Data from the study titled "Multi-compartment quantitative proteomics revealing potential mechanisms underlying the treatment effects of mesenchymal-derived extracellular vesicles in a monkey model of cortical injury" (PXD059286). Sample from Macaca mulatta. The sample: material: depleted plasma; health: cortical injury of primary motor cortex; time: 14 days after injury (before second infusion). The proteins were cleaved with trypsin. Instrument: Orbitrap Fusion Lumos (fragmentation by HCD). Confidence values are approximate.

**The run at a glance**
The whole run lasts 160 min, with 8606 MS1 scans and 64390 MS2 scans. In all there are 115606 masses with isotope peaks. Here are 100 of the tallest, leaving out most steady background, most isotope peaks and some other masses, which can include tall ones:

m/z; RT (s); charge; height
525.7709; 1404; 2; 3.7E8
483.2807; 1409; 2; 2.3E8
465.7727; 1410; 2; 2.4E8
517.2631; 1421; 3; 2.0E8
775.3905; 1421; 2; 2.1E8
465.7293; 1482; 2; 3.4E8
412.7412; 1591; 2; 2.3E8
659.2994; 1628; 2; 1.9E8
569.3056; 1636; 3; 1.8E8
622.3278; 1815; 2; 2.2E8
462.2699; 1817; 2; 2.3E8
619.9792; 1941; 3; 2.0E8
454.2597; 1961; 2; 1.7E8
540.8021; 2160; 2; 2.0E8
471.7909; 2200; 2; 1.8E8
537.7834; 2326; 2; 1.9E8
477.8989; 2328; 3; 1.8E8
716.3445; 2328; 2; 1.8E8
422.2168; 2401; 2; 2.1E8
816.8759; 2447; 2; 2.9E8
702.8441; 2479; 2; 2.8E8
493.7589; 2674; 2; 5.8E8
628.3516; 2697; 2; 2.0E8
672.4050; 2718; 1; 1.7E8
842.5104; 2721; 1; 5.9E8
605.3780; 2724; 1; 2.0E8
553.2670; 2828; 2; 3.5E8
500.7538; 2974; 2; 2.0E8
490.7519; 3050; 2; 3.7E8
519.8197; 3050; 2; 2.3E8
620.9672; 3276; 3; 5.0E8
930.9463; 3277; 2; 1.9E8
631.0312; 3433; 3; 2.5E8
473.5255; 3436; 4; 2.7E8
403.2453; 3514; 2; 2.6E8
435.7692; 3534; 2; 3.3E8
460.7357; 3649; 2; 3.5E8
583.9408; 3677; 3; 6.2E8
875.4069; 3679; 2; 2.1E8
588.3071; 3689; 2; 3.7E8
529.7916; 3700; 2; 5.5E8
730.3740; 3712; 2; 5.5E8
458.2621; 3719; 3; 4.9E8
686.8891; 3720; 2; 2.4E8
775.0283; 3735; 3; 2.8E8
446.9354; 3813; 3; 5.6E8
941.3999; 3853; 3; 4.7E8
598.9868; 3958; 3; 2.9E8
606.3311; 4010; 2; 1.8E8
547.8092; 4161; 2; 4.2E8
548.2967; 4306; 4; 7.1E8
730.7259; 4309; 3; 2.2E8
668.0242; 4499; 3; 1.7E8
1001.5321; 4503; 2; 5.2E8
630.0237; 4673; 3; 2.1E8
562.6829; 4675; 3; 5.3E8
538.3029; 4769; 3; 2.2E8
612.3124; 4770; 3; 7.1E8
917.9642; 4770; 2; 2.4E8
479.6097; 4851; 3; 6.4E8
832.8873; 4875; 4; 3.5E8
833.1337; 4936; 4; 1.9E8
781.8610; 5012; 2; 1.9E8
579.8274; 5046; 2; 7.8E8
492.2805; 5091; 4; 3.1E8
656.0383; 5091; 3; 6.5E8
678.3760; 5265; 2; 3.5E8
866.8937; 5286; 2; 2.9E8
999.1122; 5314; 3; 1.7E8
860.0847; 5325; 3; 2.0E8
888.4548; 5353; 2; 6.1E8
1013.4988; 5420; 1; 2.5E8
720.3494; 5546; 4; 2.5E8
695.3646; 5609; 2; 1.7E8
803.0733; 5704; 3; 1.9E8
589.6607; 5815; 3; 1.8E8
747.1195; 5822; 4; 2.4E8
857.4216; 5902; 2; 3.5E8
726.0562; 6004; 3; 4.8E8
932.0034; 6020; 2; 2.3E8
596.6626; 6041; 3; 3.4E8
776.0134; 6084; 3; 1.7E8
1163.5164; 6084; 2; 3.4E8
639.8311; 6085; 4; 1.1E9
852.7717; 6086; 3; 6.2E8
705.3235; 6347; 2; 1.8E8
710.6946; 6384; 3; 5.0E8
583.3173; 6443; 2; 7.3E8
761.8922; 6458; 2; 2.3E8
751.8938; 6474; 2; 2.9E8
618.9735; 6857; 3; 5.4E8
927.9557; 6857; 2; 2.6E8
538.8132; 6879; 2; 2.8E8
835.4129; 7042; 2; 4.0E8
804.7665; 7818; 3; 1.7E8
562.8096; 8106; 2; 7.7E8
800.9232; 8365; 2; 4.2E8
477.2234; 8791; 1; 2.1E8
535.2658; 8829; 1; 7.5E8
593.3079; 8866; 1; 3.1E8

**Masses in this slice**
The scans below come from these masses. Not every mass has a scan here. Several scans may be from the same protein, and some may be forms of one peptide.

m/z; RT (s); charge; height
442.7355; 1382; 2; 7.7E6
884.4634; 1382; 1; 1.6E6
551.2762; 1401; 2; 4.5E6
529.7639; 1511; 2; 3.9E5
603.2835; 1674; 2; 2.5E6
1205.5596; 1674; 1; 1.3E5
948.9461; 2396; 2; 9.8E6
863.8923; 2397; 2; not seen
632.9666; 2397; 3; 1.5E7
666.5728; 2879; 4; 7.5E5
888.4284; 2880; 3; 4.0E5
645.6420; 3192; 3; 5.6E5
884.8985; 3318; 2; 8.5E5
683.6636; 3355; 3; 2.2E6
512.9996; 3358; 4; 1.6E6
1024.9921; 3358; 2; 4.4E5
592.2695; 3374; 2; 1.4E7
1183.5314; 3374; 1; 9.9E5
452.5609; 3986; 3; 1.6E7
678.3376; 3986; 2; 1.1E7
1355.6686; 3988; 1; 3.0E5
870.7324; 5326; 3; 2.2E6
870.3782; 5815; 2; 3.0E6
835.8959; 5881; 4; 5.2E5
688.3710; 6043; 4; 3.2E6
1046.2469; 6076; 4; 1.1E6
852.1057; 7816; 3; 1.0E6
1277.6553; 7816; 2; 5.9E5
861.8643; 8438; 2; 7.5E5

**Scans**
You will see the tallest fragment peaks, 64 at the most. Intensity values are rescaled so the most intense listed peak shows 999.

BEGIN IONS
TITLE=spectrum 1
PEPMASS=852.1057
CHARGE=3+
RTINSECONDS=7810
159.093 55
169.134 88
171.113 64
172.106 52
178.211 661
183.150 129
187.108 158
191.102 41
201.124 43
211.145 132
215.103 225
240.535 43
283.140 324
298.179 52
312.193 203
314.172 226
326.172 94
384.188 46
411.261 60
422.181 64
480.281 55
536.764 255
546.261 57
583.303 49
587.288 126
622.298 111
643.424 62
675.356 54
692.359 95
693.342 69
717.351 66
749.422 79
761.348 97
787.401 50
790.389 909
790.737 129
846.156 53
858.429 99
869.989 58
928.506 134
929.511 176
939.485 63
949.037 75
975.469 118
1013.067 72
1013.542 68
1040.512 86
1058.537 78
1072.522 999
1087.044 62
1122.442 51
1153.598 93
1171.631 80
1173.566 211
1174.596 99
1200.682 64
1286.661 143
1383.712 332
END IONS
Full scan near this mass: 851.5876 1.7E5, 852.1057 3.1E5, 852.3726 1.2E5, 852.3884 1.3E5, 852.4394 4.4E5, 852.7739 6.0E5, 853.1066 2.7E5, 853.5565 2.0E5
Possible peptides:
#1 DVVMTQSPLSLPITPGQPASISC(cam)R 99%
From: IGKV2-65*01 (IGKV2-65, A0AA48SG56)
Fragment annotation: 183.15 internal PL-CO, 187.11 a2, 201.12 internal LS, 211.15 internal PL, 215.10 b2, 283.14 internal PGQ, 298.18 internal SPL, 312.19 internal PIT, 314.17 b3, 384.19 internal TPGQ, 411.26 internal PLSL, 422.18 y3, 536.76 y10^2, 546.26 b5, 587.29 y11^2, 622.30 y5, 692.36 y13^2, 693.34 y6, 761.35 b7, 790.39 y7, 975.47 y9, 1040.51 b10-H2O, 1072.52 y10, 1153.60 b11-H2O, 1173.57 y11, 1286.66 y12, 1383.71 y13

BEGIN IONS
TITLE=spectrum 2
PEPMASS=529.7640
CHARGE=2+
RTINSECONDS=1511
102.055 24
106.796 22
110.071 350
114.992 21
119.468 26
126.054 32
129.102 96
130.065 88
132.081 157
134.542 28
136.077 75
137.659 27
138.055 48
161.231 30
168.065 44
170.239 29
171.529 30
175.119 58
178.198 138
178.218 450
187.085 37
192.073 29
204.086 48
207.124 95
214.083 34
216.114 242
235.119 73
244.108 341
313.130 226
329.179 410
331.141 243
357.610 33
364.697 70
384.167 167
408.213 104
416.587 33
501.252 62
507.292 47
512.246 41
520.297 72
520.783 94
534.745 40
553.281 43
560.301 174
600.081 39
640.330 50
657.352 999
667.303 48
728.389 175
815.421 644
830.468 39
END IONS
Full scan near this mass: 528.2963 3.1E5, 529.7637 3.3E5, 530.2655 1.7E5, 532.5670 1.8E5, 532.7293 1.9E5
Possible peptides:
#1 GWSAPPKC(cam)R 99%
From: Sushi domain-containing protein (EGK_01828, G7MF05)
Fragment annotation: 175.12 y1, 216.11 a2, 244.11 b2, 313.13 b3-H2O, 329.18 y5^2, 331.14 b3, 364.70 y6^2, 384.17 b4-H2O, 408.21 y7^2, 501.25 y8^2, 560.30 y4, 640.33 y5-NH3, 657.35 y5, 728.39 y6, 815.42 y7

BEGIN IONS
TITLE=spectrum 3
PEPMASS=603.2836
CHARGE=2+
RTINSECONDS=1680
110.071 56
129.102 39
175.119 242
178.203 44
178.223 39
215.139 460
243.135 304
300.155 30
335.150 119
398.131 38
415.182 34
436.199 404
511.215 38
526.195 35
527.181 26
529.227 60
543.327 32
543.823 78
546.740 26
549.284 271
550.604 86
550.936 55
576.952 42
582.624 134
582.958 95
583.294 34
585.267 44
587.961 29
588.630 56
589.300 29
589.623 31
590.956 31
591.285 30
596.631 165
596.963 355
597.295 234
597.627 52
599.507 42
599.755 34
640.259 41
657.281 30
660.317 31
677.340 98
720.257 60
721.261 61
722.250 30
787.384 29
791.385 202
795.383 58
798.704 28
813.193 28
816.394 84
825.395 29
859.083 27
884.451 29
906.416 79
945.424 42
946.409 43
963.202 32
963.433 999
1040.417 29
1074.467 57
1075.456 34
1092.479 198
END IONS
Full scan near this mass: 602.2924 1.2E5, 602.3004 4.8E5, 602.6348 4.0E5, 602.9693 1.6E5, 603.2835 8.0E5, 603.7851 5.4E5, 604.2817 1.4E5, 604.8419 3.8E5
Possible peptides:
#1 LEGDNQITC(cam)R 99%
From: Sushi domain-containing protein (EGK_01828, G7MF05)
Fragment annotation: 175.12 y1, 215.14 a2, 243.14 b2, 300.16 b3, 335.15 y2, 415.18 b4, 436.20 y3, 511.22 b5-H2O, 529.23 b5, 546.74 y9^2, 549.28 y4, 640.26 b6-NH3, 657.28 b6, 660.32 y5-NH3, 677.34 y5, 791.39 y6, 906.42 y7, 945.42 y8-H2O, 946.41 y8-NH3, 963.43 y8, 1074.47 y9-H2O, 1075.46 y9-NH3, 1092.48 y9

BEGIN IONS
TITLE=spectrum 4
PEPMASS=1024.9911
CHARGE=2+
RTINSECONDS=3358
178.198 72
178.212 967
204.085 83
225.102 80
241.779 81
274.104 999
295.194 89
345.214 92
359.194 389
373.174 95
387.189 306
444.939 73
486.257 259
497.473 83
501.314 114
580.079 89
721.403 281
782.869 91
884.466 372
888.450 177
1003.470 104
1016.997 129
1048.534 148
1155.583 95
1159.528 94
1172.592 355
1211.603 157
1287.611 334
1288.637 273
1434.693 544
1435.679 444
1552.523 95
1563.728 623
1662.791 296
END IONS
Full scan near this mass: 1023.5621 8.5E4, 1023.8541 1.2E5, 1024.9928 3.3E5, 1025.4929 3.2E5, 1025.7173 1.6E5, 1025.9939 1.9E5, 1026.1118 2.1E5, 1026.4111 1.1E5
Possible peptides:
#1 TGDIVEFDC(cam)KYGYRPTK 99%
From: Sushi domain-containing protein (EGK_01828, G7MF05)
Fragment annotation: 274.10 b3, 345.21 y3, 359.19 a4, 387.19 b4, 486.26 b5, 501.31 y4, 721.40 y6, 884.47 y7, 888.45 y14^2, 1172.59 y9, 1287.61 y10, 1434.69 y11, 1563.73 y12, 1662.79 y13

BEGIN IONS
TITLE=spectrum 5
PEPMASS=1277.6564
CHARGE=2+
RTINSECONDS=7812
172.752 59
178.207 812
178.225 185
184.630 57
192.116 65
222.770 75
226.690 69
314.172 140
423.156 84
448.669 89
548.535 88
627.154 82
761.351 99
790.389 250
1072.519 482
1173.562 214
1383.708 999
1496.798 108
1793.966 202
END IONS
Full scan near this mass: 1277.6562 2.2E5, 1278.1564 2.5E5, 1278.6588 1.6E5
The same neutral mass as scan 1, at another charge and at about the same time. Recurring here: scan 1's b3, b7, y7, y10, y11 and y13.
Possible peptides:
#1 DVVMTQSPLSLPITPGQPASISC(cam)R 90%
From: IGKV2-65*01 (IGKV2-65, A0AA48SG56)
Fragment annotation: 314.17 b3, 761.35 b7, 790.39 y7, 1072.52 y10, 1173.56 y11, 1383.71 y13, 1496.80 y14, 1793.97 y17

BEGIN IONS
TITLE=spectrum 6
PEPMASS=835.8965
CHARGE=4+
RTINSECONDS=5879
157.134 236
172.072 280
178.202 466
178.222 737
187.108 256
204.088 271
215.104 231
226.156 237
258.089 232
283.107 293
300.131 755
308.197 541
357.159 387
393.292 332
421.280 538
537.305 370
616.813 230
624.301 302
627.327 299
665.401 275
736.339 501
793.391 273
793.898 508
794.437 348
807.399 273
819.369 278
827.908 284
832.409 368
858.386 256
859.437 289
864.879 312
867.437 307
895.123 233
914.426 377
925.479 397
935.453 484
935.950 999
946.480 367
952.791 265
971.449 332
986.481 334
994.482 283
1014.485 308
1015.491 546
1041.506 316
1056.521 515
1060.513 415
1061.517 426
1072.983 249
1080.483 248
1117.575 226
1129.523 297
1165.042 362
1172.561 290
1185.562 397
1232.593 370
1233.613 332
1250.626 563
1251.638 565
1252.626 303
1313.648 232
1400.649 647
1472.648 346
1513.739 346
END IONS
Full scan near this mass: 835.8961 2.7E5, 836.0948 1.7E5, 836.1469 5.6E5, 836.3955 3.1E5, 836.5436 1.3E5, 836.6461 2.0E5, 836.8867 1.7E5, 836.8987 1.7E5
Possible peptides:
#1 NGQWSERPKC(cam)LDPC(cam)VISQEMMEKYNIK 99%
From: Sushi domain-containing protein (EGK_01828, G7MF05)
Fragment annotation: 172.07 b2, 283.11 b3-NH3, 300.13 b3, 357.16 internal PC(cam)V, 537.31 y4, 665.40 y5, 736.34 b12^2, 794.44 y6, 858.39 b7, 864.88 b14^2, 914.43 b15^2, 925.48 y7, 935.45 y15^2, 935.95 y15^2 13C, 1014.49 b17^2, 1056.52 y8, 1129.52 y18^2, 1185.56 y9, 1400.65 y11, 1513.74 y12

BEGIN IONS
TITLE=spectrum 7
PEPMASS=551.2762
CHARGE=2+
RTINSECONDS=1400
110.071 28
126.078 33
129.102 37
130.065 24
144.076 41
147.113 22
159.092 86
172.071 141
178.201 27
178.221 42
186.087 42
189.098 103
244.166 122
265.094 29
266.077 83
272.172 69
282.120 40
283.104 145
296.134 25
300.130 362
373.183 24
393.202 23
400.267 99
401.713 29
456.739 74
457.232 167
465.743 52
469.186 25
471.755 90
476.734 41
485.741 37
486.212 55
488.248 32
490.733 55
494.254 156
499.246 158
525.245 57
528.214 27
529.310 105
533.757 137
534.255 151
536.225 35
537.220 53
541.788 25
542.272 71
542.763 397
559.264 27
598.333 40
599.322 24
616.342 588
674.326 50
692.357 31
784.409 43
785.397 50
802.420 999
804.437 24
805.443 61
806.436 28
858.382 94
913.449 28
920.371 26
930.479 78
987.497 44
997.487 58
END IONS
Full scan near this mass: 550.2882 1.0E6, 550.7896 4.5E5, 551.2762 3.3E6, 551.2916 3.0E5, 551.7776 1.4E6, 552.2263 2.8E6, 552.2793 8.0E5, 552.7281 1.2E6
Against scan 6, this peptide measures about 2239.02 Da lighter. Recurring here: scan 6's b2, b3 and b7.
Possible peptides:
#1 NGQWSERPK 99%
From: Sushi domain-containing protein (EGK_01828, G7MF05)
Fragment annotation: 129.10 y1-H2O, 144.08 a2, 147.11 y1, 159.09 Imm-W, 172.07 b2, 186.09 internal GQ, 244.17 y2, 282.12 b3-H2O, 283.10 b3-NH3, 300.13 b3, 373.18 internal SER, 393.20 y6-NH3^2, 400.27 y3, 401.71 y6^2, 456.74 y7-H2O^2, 457.23 y7-NH3^2, 465.74 y7^2, 469.19 b4-NH3, 485.74 y8-NH3^2, 486.21 b4, 494.25 y8^2, 529.31 y4, 542.27 precursor-H2O^2, 542.76 precursor-NH3^2, 559.26 internal WSER, 598.33 y5-H2O, 616.34 y5, 784.41 y6-H2O, 785.40 y6-NH3, 802.42 y6, 858.38 b7, 913.45 y7-NH3, 930.48 y7, 987.50 y8

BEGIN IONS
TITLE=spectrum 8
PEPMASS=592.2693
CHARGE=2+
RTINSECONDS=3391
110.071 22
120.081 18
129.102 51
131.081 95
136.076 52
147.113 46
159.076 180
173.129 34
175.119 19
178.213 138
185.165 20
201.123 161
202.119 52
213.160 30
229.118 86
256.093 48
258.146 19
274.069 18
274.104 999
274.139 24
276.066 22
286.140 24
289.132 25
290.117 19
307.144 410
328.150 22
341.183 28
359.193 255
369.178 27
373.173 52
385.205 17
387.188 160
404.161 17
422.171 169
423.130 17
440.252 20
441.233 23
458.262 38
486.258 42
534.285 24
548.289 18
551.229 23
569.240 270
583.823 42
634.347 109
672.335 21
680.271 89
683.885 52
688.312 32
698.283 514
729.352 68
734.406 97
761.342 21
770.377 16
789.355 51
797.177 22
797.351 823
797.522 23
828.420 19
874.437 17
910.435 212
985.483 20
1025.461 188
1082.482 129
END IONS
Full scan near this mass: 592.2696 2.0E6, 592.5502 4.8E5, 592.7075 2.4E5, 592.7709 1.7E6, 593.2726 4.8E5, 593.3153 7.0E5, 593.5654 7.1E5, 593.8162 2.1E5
Against scan 4, the neutral mass is about 865.44 Da lighter. Recurring here: that scan's b3, b4 and b5. Shifted by that mass: scan 4's y9 to 307.14 (y2 here), y10 to 422.17 (y3 here), y11 to 569.24 (y4 here), y12 to 698.28 (y5 here), y13 to 797.35 (y6 here).
Possible peptides:
#1 TGDIVEFDC(cam)K 99%
From: Sushi domain-containing protein (EGK_01828, G7MF05)
Fragment annotation: 120.08 Imm-F, 129.10 y1-H2O, 131.08 a2, 147.11 y1, 159.08 b2, 185.17 internal IV-CO, 201.12 internal DI-CO, 213.16 internal IV, 229.12 internal DI, 256.09 b3-H2O, 274.10 b3, 276.07 internal DC(cam), 286.14 internal GDI, 289.13 y2-H2O, 290.12 y2-NH3, 307.14 y2, 359.19 a4, 369.18 b4-H2O, 387.19 b4, 404.16 y3-H2O, 422.17 y3, 458.26 a5, 486.26 b5, 551.23 y4-H2O, 569.24 y4, 680.27 y5-H2O, 698.28 y5, 797.35 y6, 910.44 y7, 1025.46 y8, 1082.48 y9

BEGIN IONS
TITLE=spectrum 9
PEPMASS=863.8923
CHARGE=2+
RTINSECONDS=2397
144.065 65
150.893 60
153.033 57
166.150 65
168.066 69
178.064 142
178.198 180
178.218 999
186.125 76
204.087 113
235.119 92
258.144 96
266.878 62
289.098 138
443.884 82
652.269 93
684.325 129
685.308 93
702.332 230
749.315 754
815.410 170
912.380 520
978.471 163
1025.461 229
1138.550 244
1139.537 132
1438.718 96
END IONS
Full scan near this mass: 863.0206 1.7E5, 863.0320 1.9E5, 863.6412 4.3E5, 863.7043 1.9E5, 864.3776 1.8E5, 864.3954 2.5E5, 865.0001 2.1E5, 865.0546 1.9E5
Possible peptides:
#1 C(cam)QDGKLIYPSC(cam)EEK 90%
From: Sushi domain-containing protein (EGK_01828, G7MF05)
Fragment annotation: 186.13 internal GK, 258.14 y2-H2O, 289.10 b2, 652.27 y5, 684.33 b6-H2O, 685.31 b6-NH3, 702.33 b6, 749.32 y6, 815.41 b7, 912.38 y7, 978.47 b8, 1025.46 y8, 1138.55 y9

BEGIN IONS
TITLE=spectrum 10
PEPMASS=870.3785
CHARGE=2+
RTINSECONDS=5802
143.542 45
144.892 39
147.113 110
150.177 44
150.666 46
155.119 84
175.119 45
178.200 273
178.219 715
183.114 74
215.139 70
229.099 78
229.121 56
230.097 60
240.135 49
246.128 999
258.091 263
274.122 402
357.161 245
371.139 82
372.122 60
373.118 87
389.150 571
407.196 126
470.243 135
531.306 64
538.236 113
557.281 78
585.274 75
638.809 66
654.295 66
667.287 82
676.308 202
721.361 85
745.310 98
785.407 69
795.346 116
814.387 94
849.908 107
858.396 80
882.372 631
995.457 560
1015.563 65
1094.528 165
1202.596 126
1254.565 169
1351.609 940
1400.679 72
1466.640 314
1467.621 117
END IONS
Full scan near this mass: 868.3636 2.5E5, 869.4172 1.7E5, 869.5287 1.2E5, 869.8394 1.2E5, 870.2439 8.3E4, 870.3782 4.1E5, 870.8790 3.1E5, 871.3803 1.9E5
Possible peptides:
#1 C(cam)LDPC(cam)VISQEMMEK 99%
From: Sushi domain-containing protein (EGK_01828, G7MF05)
Fragment annotation: 147.11 y1, 229.12 internal LD, 230.10 internal PC(cam)-CO, 246.13 a2, 258.09 internal PC(cam), 274.12 b2, 357.16 internal PC(cam)V, 371.14 b3-H2O, 373.12 internal DPC(cam), 389.15 b3, 407.20 y3, 470.24 internal PC(cam)VI, 538.24 y4, 557.28 internal PC(cam)VIS, 667.29 y5, 676.31 y11^2, 745.31 b6, 795.35 y6, 858.40 b7, 882.37 y7, 995.46 y8, 1094.53 y9, 1254.57 y10, 1351.61 y11, 1466.64 y12

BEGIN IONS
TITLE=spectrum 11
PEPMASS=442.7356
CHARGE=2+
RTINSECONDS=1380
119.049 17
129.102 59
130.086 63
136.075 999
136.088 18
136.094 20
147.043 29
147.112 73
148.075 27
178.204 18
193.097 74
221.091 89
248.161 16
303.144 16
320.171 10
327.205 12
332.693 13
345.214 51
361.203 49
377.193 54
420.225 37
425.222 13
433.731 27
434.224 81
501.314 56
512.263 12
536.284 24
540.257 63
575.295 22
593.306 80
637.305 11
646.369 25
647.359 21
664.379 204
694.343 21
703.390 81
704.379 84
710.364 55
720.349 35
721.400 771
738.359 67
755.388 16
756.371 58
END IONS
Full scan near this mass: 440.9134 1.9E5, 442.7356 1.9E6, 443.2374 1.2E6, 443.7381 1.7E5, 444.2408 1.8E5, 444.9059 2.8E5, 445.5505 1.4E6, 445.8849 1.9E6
Compared with scan 4, this peptide measures about 1164.51 Da lighter. Recurring here: scan 4's y3, y4 and y6.
Possible peptides:
#1 YGYRPTK 99%
From: Sushi domain-containing protein (EGK_01828, G7MF05)
Fragment annotation: 129.10 y1-H2O, 130.09 y1-NH3, 136.08 Imm-Y, 147.11 y1, 193.10 a2, 221.09 b2, 248.16 y2, 320.17 internal YR, 327.21 y3-H2O, 332.69 y5^2, 345.21 y3, 361.20 y6^2, 377.19 internal GYR, 433.73 precursor-H2O^2, 434.22 precursor-NH3^2, 501.31 y4, 512.26 a4, 540.26 b4, 637.31 b5, 646.37 y5-H2O, 647.36 y5-NH3, 664.38 y5, 703.39 y6-H2O, 704.38 y6-NH3, 710.36 a6, 720.35 b6-H2O, 721.40 y6, 738.36 b6

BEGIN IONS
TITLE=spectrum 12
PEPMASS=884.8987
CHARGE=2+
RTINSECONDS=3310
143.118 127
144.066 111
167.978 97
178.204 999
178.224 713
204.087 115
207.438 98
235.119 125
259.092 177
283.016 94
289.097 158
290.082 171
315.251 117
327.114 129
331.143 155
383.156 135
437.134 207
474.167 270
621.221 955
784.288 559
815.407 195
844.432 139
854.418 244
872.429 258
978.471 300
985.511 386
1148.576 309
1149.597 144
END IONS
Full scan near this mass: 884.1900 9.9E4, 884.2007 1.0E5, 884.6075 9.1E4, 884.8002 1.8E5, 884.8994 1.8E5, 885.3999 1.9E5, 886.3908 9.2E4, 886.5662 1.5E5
Possible peptides:
#1 AVC(cam)QDGKLIYPSC(cam)EE 90%
From: Sushi domain-containing protein (EGK_01828, G7MF05)
Fragment annotation: 143.12 a2, 259.09 y2-H2O, 289.10 internal C(cam)Q, 290.08 internal C(cam)E, 331.14 b3, 437.13 y3, 474.17 internal PSC(cam)E, 621.22 y5, 784.29 y6, 844.43 a8, 854.42 b8-H2O, 872.43 b8, 985.51 b9, 1148.58 b10

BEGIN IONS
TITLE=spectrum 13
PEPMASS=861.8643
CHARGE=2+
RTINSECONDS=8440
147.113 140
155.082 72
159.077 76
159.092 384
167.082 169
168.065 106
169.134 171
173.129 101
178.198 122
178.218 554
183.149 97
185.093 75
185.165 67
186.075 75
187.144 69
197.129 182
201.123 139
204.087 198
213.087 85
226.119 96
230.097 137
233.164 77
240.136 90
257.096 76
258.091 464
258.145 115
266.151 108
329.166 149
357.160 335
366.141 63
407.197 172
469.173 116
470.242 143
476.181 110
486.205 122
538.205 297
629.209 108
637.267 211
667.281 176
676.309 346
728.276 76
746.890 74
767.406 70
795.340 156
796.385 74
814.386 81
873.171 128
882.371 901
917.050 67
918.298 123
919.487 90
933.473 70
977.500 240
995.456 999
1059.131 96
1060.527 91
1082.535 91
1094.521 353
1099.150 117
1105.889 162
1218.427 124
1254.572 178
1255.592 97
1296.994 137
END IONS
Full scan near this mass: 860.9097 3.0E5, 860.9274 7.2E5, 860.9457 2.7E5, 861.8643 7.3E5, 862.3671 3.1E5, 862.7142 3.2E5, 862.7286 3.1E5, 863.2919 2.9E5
Against scan 10, this peptide measures about 17.03 Da lighter. The peaks in common include that scan's y1, y3, y5, y6, y7, y8, y9 and y11^2. Shifted by that mass: that scan's b2 to 257.10, b6 to 728.28.
Possible peptides:
#1 C(pyrocam)LDPC(cam)VISQEMMEK 75%
From: Sushi domain-containing protein (EGK_01828, G7MF05), if the peptide is right
Fragment annotation: 147.11 y1, 257.10 b2, 258.15 y2-H2O, 357.16 internal PC(cam)V, 407.20 y3, 469.17 b4, 470.24 internal PC(cam)VI, 476.18 internal SQEM, 486.21 internal LDPC(cam), 629.21 b5, 667.28 y5, 676.31 y11^2, 728.28 b6, 795.34 y6, 882.37 y7, 995.46 y8, 1094.52 y9

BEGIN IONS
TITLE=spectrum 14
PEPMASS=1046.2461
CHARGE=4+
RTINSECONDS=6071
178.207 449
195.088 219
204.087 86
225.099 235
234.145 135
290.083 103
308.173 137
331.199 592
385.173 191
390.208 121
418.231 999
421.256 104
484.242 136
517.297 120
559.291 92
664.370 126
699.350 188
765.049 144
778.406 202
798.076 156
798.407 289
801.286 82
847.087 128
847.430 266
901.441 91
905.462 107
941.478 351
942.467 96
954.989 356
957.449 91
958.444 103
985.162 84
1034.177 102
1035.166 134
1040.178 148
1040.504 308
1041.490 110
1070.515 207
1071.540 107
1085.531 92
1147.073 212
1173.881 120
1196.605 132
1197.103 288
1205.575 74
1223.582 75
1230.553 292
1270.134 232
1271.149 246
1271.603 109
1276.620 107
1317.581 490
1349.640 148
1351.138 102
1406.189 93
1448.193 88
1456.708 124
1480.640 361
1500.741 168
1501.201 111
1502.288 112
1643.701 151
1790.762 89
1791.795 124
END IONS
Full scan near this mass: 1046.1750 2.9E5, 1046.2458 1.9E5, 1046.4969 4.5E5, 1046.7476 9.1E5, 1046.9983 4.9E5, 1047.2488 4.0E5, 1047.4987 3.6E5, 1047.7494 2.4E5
Possible peptides:
#1 HGILYDEEKHKPFSQVPTGEVFYYSC(cam)EYNFVSPSK 99%
From: Sushi domain-containing protein (EGK_01828, G7MF05)
Fragment annotation: 195.09 b2, 234.15 y2, 290.08 internal C(cam)E, 308.17 b3, 331.20 y3, 385.17 internal PTGE, 418.23 y4, 421.26 b4, 484.24 internal PTGEV, 517.30 y5, 559.29 internal PFSQV, 664.37 y6, 699.35 b6, 765.05 b20^3, 778.41 y7, 798.08 b21^3, 798.41 b21^3 13C, 847.09 b22^3, 901.44 b23^3, 905.46 b15^2, 941.48 y8, 954.99 b16^2, 957.45 b8, 958.44 b8 13C, 1070.52 y9, 1085.53 b9, 1147.07 b20^2, 1196.61 b21^2, 1197.10 b21^2 13C, 1205.58 b10-NH3, 1230.55 y10, 1270.13 b22^2, 1317.58 y11, 1480.64 y12, 1643.70 y13, 1790.76 y14

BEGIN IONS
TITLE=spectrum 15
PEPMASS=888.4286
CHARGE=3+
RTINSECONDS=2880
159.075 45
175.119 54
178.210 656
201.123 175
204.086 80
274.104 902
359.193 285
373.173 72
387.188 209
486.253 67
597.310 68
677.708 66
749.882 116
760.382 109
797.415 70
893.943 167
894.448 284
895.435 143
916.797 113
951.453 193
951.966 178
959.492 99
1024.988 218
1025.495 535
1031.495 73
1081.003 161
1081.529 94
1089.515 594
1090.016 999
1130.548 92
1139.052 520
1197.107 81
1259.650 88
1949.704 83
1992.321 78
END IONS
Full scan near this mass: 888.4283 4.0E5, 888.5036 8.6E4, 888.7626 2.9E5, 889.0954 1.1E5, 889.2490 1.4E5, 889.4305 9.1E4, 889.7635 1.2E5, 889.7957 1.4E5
Compared with scan 4, the neutral mass is about 614.30 Da heavier. Recurring here: scan 4's b3, b4 and b5. Moved by the same mass: that scan's y3 to 959.49 (y8 here).
Possible peptides:
#1 TGDIVEFDC(cam)KYGYRPTKSHSFR 90%
From: Sushi domain-containing protein (EGK_01828, G7MF05)
Fragment annotation: 159.08 b2, 175.12 y1, 274.10 b3, 359.19 a4, 387.19 b4, 486.25 b5, 749.88 y12^2, 893.94 y14^2, 894.45 y14^2 13C, 951.45 y15^2, 959.49 y8, 1024.99 y16^2, 1081.00 y17-NH3^2, 1089.52 y17^2, 1090.02 y17^2 13C, 1130.55 y18-NH3^2, 1139.05 y18^2

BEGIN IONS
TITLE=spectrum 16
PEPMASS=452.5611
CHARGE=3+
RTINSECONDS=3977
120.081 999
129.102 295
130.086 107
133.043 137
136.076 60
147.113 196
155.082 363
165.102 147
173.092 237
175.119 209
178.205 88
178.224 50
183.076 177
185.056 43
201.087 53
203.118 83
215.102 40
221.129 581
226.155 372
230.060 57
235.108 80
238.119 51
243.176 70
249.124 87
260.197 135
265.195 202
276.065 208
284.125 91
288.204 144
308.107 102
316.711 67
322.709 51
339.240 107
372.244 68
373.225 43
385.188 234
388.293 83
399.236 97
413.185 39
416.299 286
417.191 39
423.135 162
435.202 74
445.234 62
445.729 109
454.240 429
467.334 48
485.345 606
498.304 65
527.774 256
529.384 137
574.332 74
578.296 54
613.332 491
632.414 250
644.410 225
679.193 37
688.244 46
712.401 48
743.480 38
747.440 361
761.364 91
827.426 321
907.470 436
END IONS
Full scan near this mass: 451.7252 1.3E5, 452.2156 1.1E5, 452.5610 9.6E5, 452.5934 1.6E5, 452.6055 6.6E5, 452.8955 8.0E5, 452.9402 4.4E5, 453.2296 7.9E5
Possible peptides:
#1 EATFC(cam)DFPKIK 99%
From: Sushi domain-containing protein (EGK_01828, G7MF05)
Fragment annotation: 120.08 Imm-F, 129.10 y1-H2O, 130.09 y1-NH3, 133.04 Imm-C(cam), 147.11 y1, 173.09 a2, 183.08 b2-H2O, 201.09 b2, 221.13 internal TF-CO, 226.16 internal PK, 243.18 y4^2, 249.12 internal TF, 260.20 y2, 276.07 internal C(cam)D, 284.13 b3-H2O, 308.11 internal FC(cam), 316.71 y5^2, 339.24 internal PKI, 373.23 internal FPK, 388.29 y3, 423.14 internal FC(cam)D, 445.23 y7-H2O^2, 445.73 y7-NH3^2, 454.24 y7^2, 467.33 y4-H2O, 485.35 y4, 527.77 y8^2, 578.30 y9^2, 632.41 y5, 747.44 y6, 907.47 y7

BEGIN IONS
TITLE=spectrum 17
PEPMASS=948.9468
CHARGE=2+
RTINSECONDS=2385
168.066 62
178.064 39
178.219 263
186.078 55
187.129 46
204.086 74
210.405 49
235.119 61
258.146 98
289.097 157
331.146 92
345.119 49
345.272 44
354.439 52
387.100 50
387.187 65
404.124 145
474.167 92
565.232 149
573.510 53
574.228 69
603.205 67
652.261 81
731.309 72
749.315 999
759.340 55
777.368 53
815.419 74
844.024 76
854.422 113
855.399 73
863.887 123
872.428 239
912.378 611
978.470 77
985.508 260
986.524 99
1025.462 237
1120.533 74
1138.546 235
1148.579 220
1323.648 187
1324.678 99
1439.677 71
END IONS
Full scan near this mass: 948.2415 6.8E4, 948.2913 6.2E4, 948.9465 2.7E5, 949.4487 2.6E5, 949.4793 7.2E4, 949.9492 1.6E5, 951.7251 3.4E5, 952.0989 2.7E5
Compared with scan 12, the neutral mass is about 128.10 Da heavier. The peaks in common include scan 12's b3, b8, b9 and b10. Shifted by that mass: that scan's y3 to 565.23 (y4 here), y5 to 749.32 (y6 here), y6 to 912.38 (y7 here).
Possible peptides:
#1 AVC(cam)QDGKLIYPSC(cam)EEK 99%
From: Sushi domain-containing protein (EGK_01828, G7MF05)
Fragment annotation: 258.15 y2-H2O, 289.10 internal C(cam)Q, 331.15 b3, 387.19 y3-H2O, 404.12 internal C(cam)QD, 474.17 internal PSC(cam)E, 565.23 y4, 574.23 b5, 603.21 internal PSC(cam)EE, 652.26 y5, 731.31 y6-H2O, 749.32 y6, 759.34 b7, 854.42 b8-H2O, 855.40 b8-NH3, 863.89 y14^2, 872.43 b8, 912.38 y7, 985.51 b9, 1025.46 y8, 1120.53 y9-H2O, 1138.55 y9, 1148.58 b10, 1323.65 y11

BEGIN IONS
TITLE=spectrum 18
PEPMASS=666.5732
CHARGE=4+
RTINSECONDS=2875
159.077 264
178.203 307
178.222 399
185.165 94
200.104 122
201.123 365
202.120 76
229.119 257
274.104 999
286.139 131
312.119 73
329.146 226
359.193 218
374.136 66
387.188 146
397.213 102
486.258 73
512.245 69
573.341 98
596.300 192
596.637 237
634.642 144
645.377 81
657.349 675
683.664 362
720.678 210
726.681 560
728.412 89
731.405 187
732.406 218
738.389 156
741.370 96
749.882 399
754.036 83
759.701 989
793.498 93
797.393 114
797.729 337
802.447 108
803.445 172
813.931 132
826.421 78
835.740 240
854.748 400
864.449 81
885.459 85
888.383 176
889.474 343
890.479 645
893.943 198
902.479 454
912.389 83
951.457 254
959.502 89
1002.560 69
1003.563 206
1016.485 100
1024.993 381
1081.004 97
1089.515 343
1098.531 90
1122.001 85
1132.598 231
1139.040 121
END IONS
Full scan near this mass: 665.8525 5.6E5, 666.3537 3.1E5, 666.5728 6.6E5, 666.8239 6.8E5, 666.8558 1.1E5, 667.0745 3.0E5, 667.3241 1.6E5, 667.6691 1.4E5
The same neutral mass as scan 15, in a different charge state and at about the same time. The peaks in common include that scan's b5, y8, y12^2, y14^2, y15^2, y16^2, y17^2 and y18^2.
Possible peptides:
#1 TGDIVEFDC(cam)KYGYRPTKSHSFR 99%
From: Sushi domain-containing protein (EGK_01828, G7MF05)
Fragment annotation: 159.08 b2, 201.12 internal DI-CO, 229.12 internal DI, 274.10 b3, 286.14 internal GDI, 359.19 a4, 387.19 b4, 486.26 b5, 596.30 y14^3, 596.64 y14^3 13C, 634.64 y15^3, 683.66 y16^3, 726.68 y17^3, 741.37 y12-NH3^2, 749.88 y12^2, 759.70 y18^3, 797.39 y19^3, 813.93 y13^2, 835.74 y20^3, 854.75 y21^3, 893.94 y14^2, 951.46 y15^2, 959.50 y8, 1016.49 y16-NH3^2, 1024.99 y16^2, 1081.00 y17-NH3^2, 1089.52 y17^2, 1139.04 y18^2
Probable second peptide in the scan: QAEISASAPTSLR/2 at m/z 665.85, with 200.10 b2, 329.15 b3, 731.41 y7, 802.45 y8, 889.47 y9, 1002.56 y10

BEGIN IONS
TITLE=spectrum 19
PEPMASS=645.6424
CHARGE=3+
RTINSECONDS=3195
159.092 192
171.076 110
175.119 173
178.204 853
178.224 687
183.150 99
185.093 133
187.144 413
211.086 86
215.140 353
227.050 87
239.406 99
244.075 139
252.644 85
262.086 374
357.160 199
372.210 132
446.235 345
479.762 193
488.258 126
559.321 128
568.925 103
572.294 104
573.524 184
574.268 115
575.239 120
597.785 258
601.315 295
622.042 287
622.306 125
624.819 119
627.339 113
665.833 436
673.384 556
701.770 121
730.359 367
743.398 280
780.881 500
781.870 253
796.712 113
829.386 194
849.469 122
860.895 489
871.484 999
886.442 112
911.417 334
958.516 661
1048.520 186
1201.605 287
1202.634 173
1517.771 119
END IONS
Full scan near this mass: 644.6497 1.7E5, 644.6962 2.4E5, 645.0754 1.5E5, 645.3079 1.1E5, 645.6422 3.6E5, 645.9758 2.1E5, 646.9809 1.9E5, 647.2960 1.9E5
Possible peptides:
#1 ITC(cam)TEEGWSPTPKC(cam)LR 99%
From: Sushi domain-containing protein (EGK_01828, G7MF05)
Fragment annotation: 159.09 Imm-W, 175.12 y1, 185.09 internal SP, 187.14 a2, 215.14 b2, 244.08 internal TC(cam)-H2O, 262.09 internal TC(cam), 357.16 b3-H2O, 479.76 y8^2, 574.27 y14^3, 601.32 y10^2, 665.83 y11^2, 673.38 y5, 730.36 y12^2, 780.88 y13^2, 860.90 y14^2, 871.48 y7, 911.42 y15^2, 958.52 y8, 1201.61 y10

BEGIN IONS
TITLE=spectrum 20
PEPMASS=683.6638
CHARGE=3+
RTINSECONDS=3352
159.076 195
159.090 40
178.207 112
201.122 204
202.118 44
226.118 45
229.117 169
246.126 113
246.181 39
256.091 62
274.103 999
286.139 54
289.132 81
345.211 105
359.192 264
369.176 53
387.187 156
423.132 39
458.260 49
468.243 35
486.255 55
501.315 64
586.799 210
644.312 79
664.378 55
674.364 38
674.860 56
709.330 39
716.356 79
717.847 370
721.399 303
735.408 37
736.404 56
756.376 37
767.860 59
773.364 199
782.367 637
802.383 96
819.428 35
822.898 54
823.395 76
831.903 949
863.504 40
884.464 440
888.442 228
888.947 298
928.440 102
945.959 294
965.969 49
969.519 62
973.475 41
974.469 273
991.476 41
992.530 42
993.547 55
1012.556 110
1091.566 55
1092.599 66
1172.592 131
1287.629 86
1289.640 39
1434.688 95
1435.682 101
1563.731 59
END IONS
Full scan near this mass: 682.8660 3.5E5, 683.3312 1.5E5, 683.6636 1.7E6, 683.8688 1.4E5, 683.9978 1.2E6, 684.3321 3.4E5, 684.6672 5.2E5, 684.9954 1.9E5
Same neutral mass as scan 4, at another charge and at about the same time. Shared peaks include that scan's y4, y6, y7, y9, y10, y11, y12 and y14^2.
Possible peptides:
#1 TGDIVEFDC(cam)KYGYRPTK 99%
From: Sushi domain-containing protein (EGK_01828, G7MF05)
Fragment annotation: 159.08 b2, 201.12 internal DI-CO, 229.12 internal DI, 256.09 b3-H2O, 274.10 b3, 286.14 internal GDI, 289.13 internal C(cam)K, 345.21 y3, 359.19 a4, 369.18 b4-H2O, 387.19 b4, 423.13 internal FDC(cam), 458.26 a5, 468.24 b5-H2O, 486.26 b5, 501.32 y4, 586.80 y9^2, 644.31 y10^2, 664.38 y5, 709.33 y11-NH3^2, 717.85 y11^2, 721.40 y6, 773.36 y12-H2O^2, 782.37 y12^2, 822.90 y13-H2O^2, 823.40 y13-NH3^2, 831.90 y13^2, 884.46 y7, 888.44 y14^2, 888.95 y14^2 13C, 945.96 y15^2, 974.47 y16^2, 1012.56 y8, 1172.59 y9, 1287.63 y10, 1434.69 y11, 1435.68 y11 13C, 1563.73 y12

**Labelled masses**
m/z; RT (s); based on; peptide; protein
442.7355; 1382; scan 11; YGYRPTK; Sushi domain-containing protein (G7MF05)
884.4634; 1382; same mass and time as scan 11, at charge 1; YGYRPTK; Sushi domain-containing protein (G7MF05)
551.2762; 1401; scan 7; NGQWSERPK; Sushi domain-containing protein (G7MF05)
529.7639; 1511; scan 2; GWSAPPKC(cam)R; Sushi domain-containing protein (G7MF05)
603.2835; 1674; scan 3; LEGDNQITC(cam)R; Sushi domain-containing protein (G7MF05)
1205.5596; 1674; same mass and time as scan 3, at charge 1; LEGDNQITC(cam)R; Sushi domain-containing protein (G7MF05)
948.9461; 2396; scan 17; AVC(cam)QDGKLIYPSC(cam)EEK; Sushi domain-containing protein (G7MF05)
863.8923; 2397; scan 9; C(cam)QDGKLIYPSC(cam)EEK; Sushi domain-containing protein (G7MF05)
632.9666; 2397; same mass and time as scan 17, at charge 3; AVC(cam)QDGKLIYPSC(cam)EEK; Sushi domain-containing protein (G7MF05)
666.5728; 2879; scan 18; TGDIVEFDC(cam)KYGYRPTKSHSFR; Sushi domain-containing protein (G7MF05)
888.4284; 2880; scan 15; TGDIVEFDC(cam)KYGYRPTKSHSFR; Sushi domain-containing protein (G7MF05)
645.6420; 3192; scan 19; ITC(cam)TEEGWSPTPKC(cam)LR; Sushi domain-containing protein (G7MF05)
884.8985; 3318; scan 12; AVC(cam)QDGKLIYPSC(cam)EE; Sushi domain-containing protein (G7MF05)
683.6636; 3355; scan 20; TGDIVEFDC(cam)KYGYRPTK; Sushi domain-containing protein (G7MF05)
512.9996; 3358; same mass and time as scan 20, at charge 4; TGDIVEFDC(cam)KYGYRPTK; Sushi domain-containing protein (G7MF05)
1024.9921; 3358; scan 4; TGDIVEFDC(cam)KYGYRPTK; Sushi domain-containing protein (G7MF05)
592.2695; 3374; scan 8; TGDIVEFDC(cam)K; Sushi domain-containing protein (G7MF05)
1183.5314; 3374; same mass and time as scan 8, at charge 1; TGDIVEFDC(cam)K; Sushi domain-containing protein (G7MF05)
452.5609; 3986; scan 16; EATFC(cam)DFPKIK; Sushi domain-containing protein (G7MF05)
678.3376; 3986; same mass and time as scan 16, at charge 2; EATFC(cam)DFPKIK; Sushi domain-containing protein (G7MF05)
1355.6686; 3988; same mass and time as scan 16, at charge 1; EATFC(cam)DFPKIK; Sushi domain-containing protein (G7MF05)
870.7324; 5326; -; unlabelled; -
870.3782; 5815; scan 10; C(cam)LDPC(cam)VISQEMMEK; Sushi domain-containing protein (G7MF05)
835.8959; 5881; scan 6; NGQWSERPKC(cam)LDPC(cam)VISQEMMEKYNIK; Sushi domain-containing protein (G7MF05)
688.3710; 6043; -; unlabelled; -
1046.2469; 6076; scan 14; HGILYDEEKHKPFSQVPTGEVFYYSC(cam)EYNFVSPSK; Sushi domain-containing protein (G7MF05)
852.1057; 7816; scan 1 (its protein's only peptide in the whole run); DVVMTQSPLSLPITPGQPASISC(cam)R; IGKV2-65 (rests on one peptide)
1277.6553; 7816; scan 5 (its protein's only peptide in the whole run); DVVMTQSPLSLPITPGQPASISC(cam)R; IGKV2-65 (rests on one peptide)
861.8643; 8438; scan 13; C(pyrocam)LDPC(cam)VISQEMMEK (uncertain); Sushi domain-containing protein (G7MF05), if the peptide is right

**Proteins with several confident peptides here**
- Scans 2, 3, 4, 6, 7, 8, 9, 10, 11, 12, 14, 15, 16, 17, 18, 19 and 20: 15 peptides of Sushi domain-containing protein (EGK_01828, G7MF05). These scans cover residues 19-64, 70-85, 133-141, 184-220 and 233-270 of its 270 residues. Scan 13 may belong here too.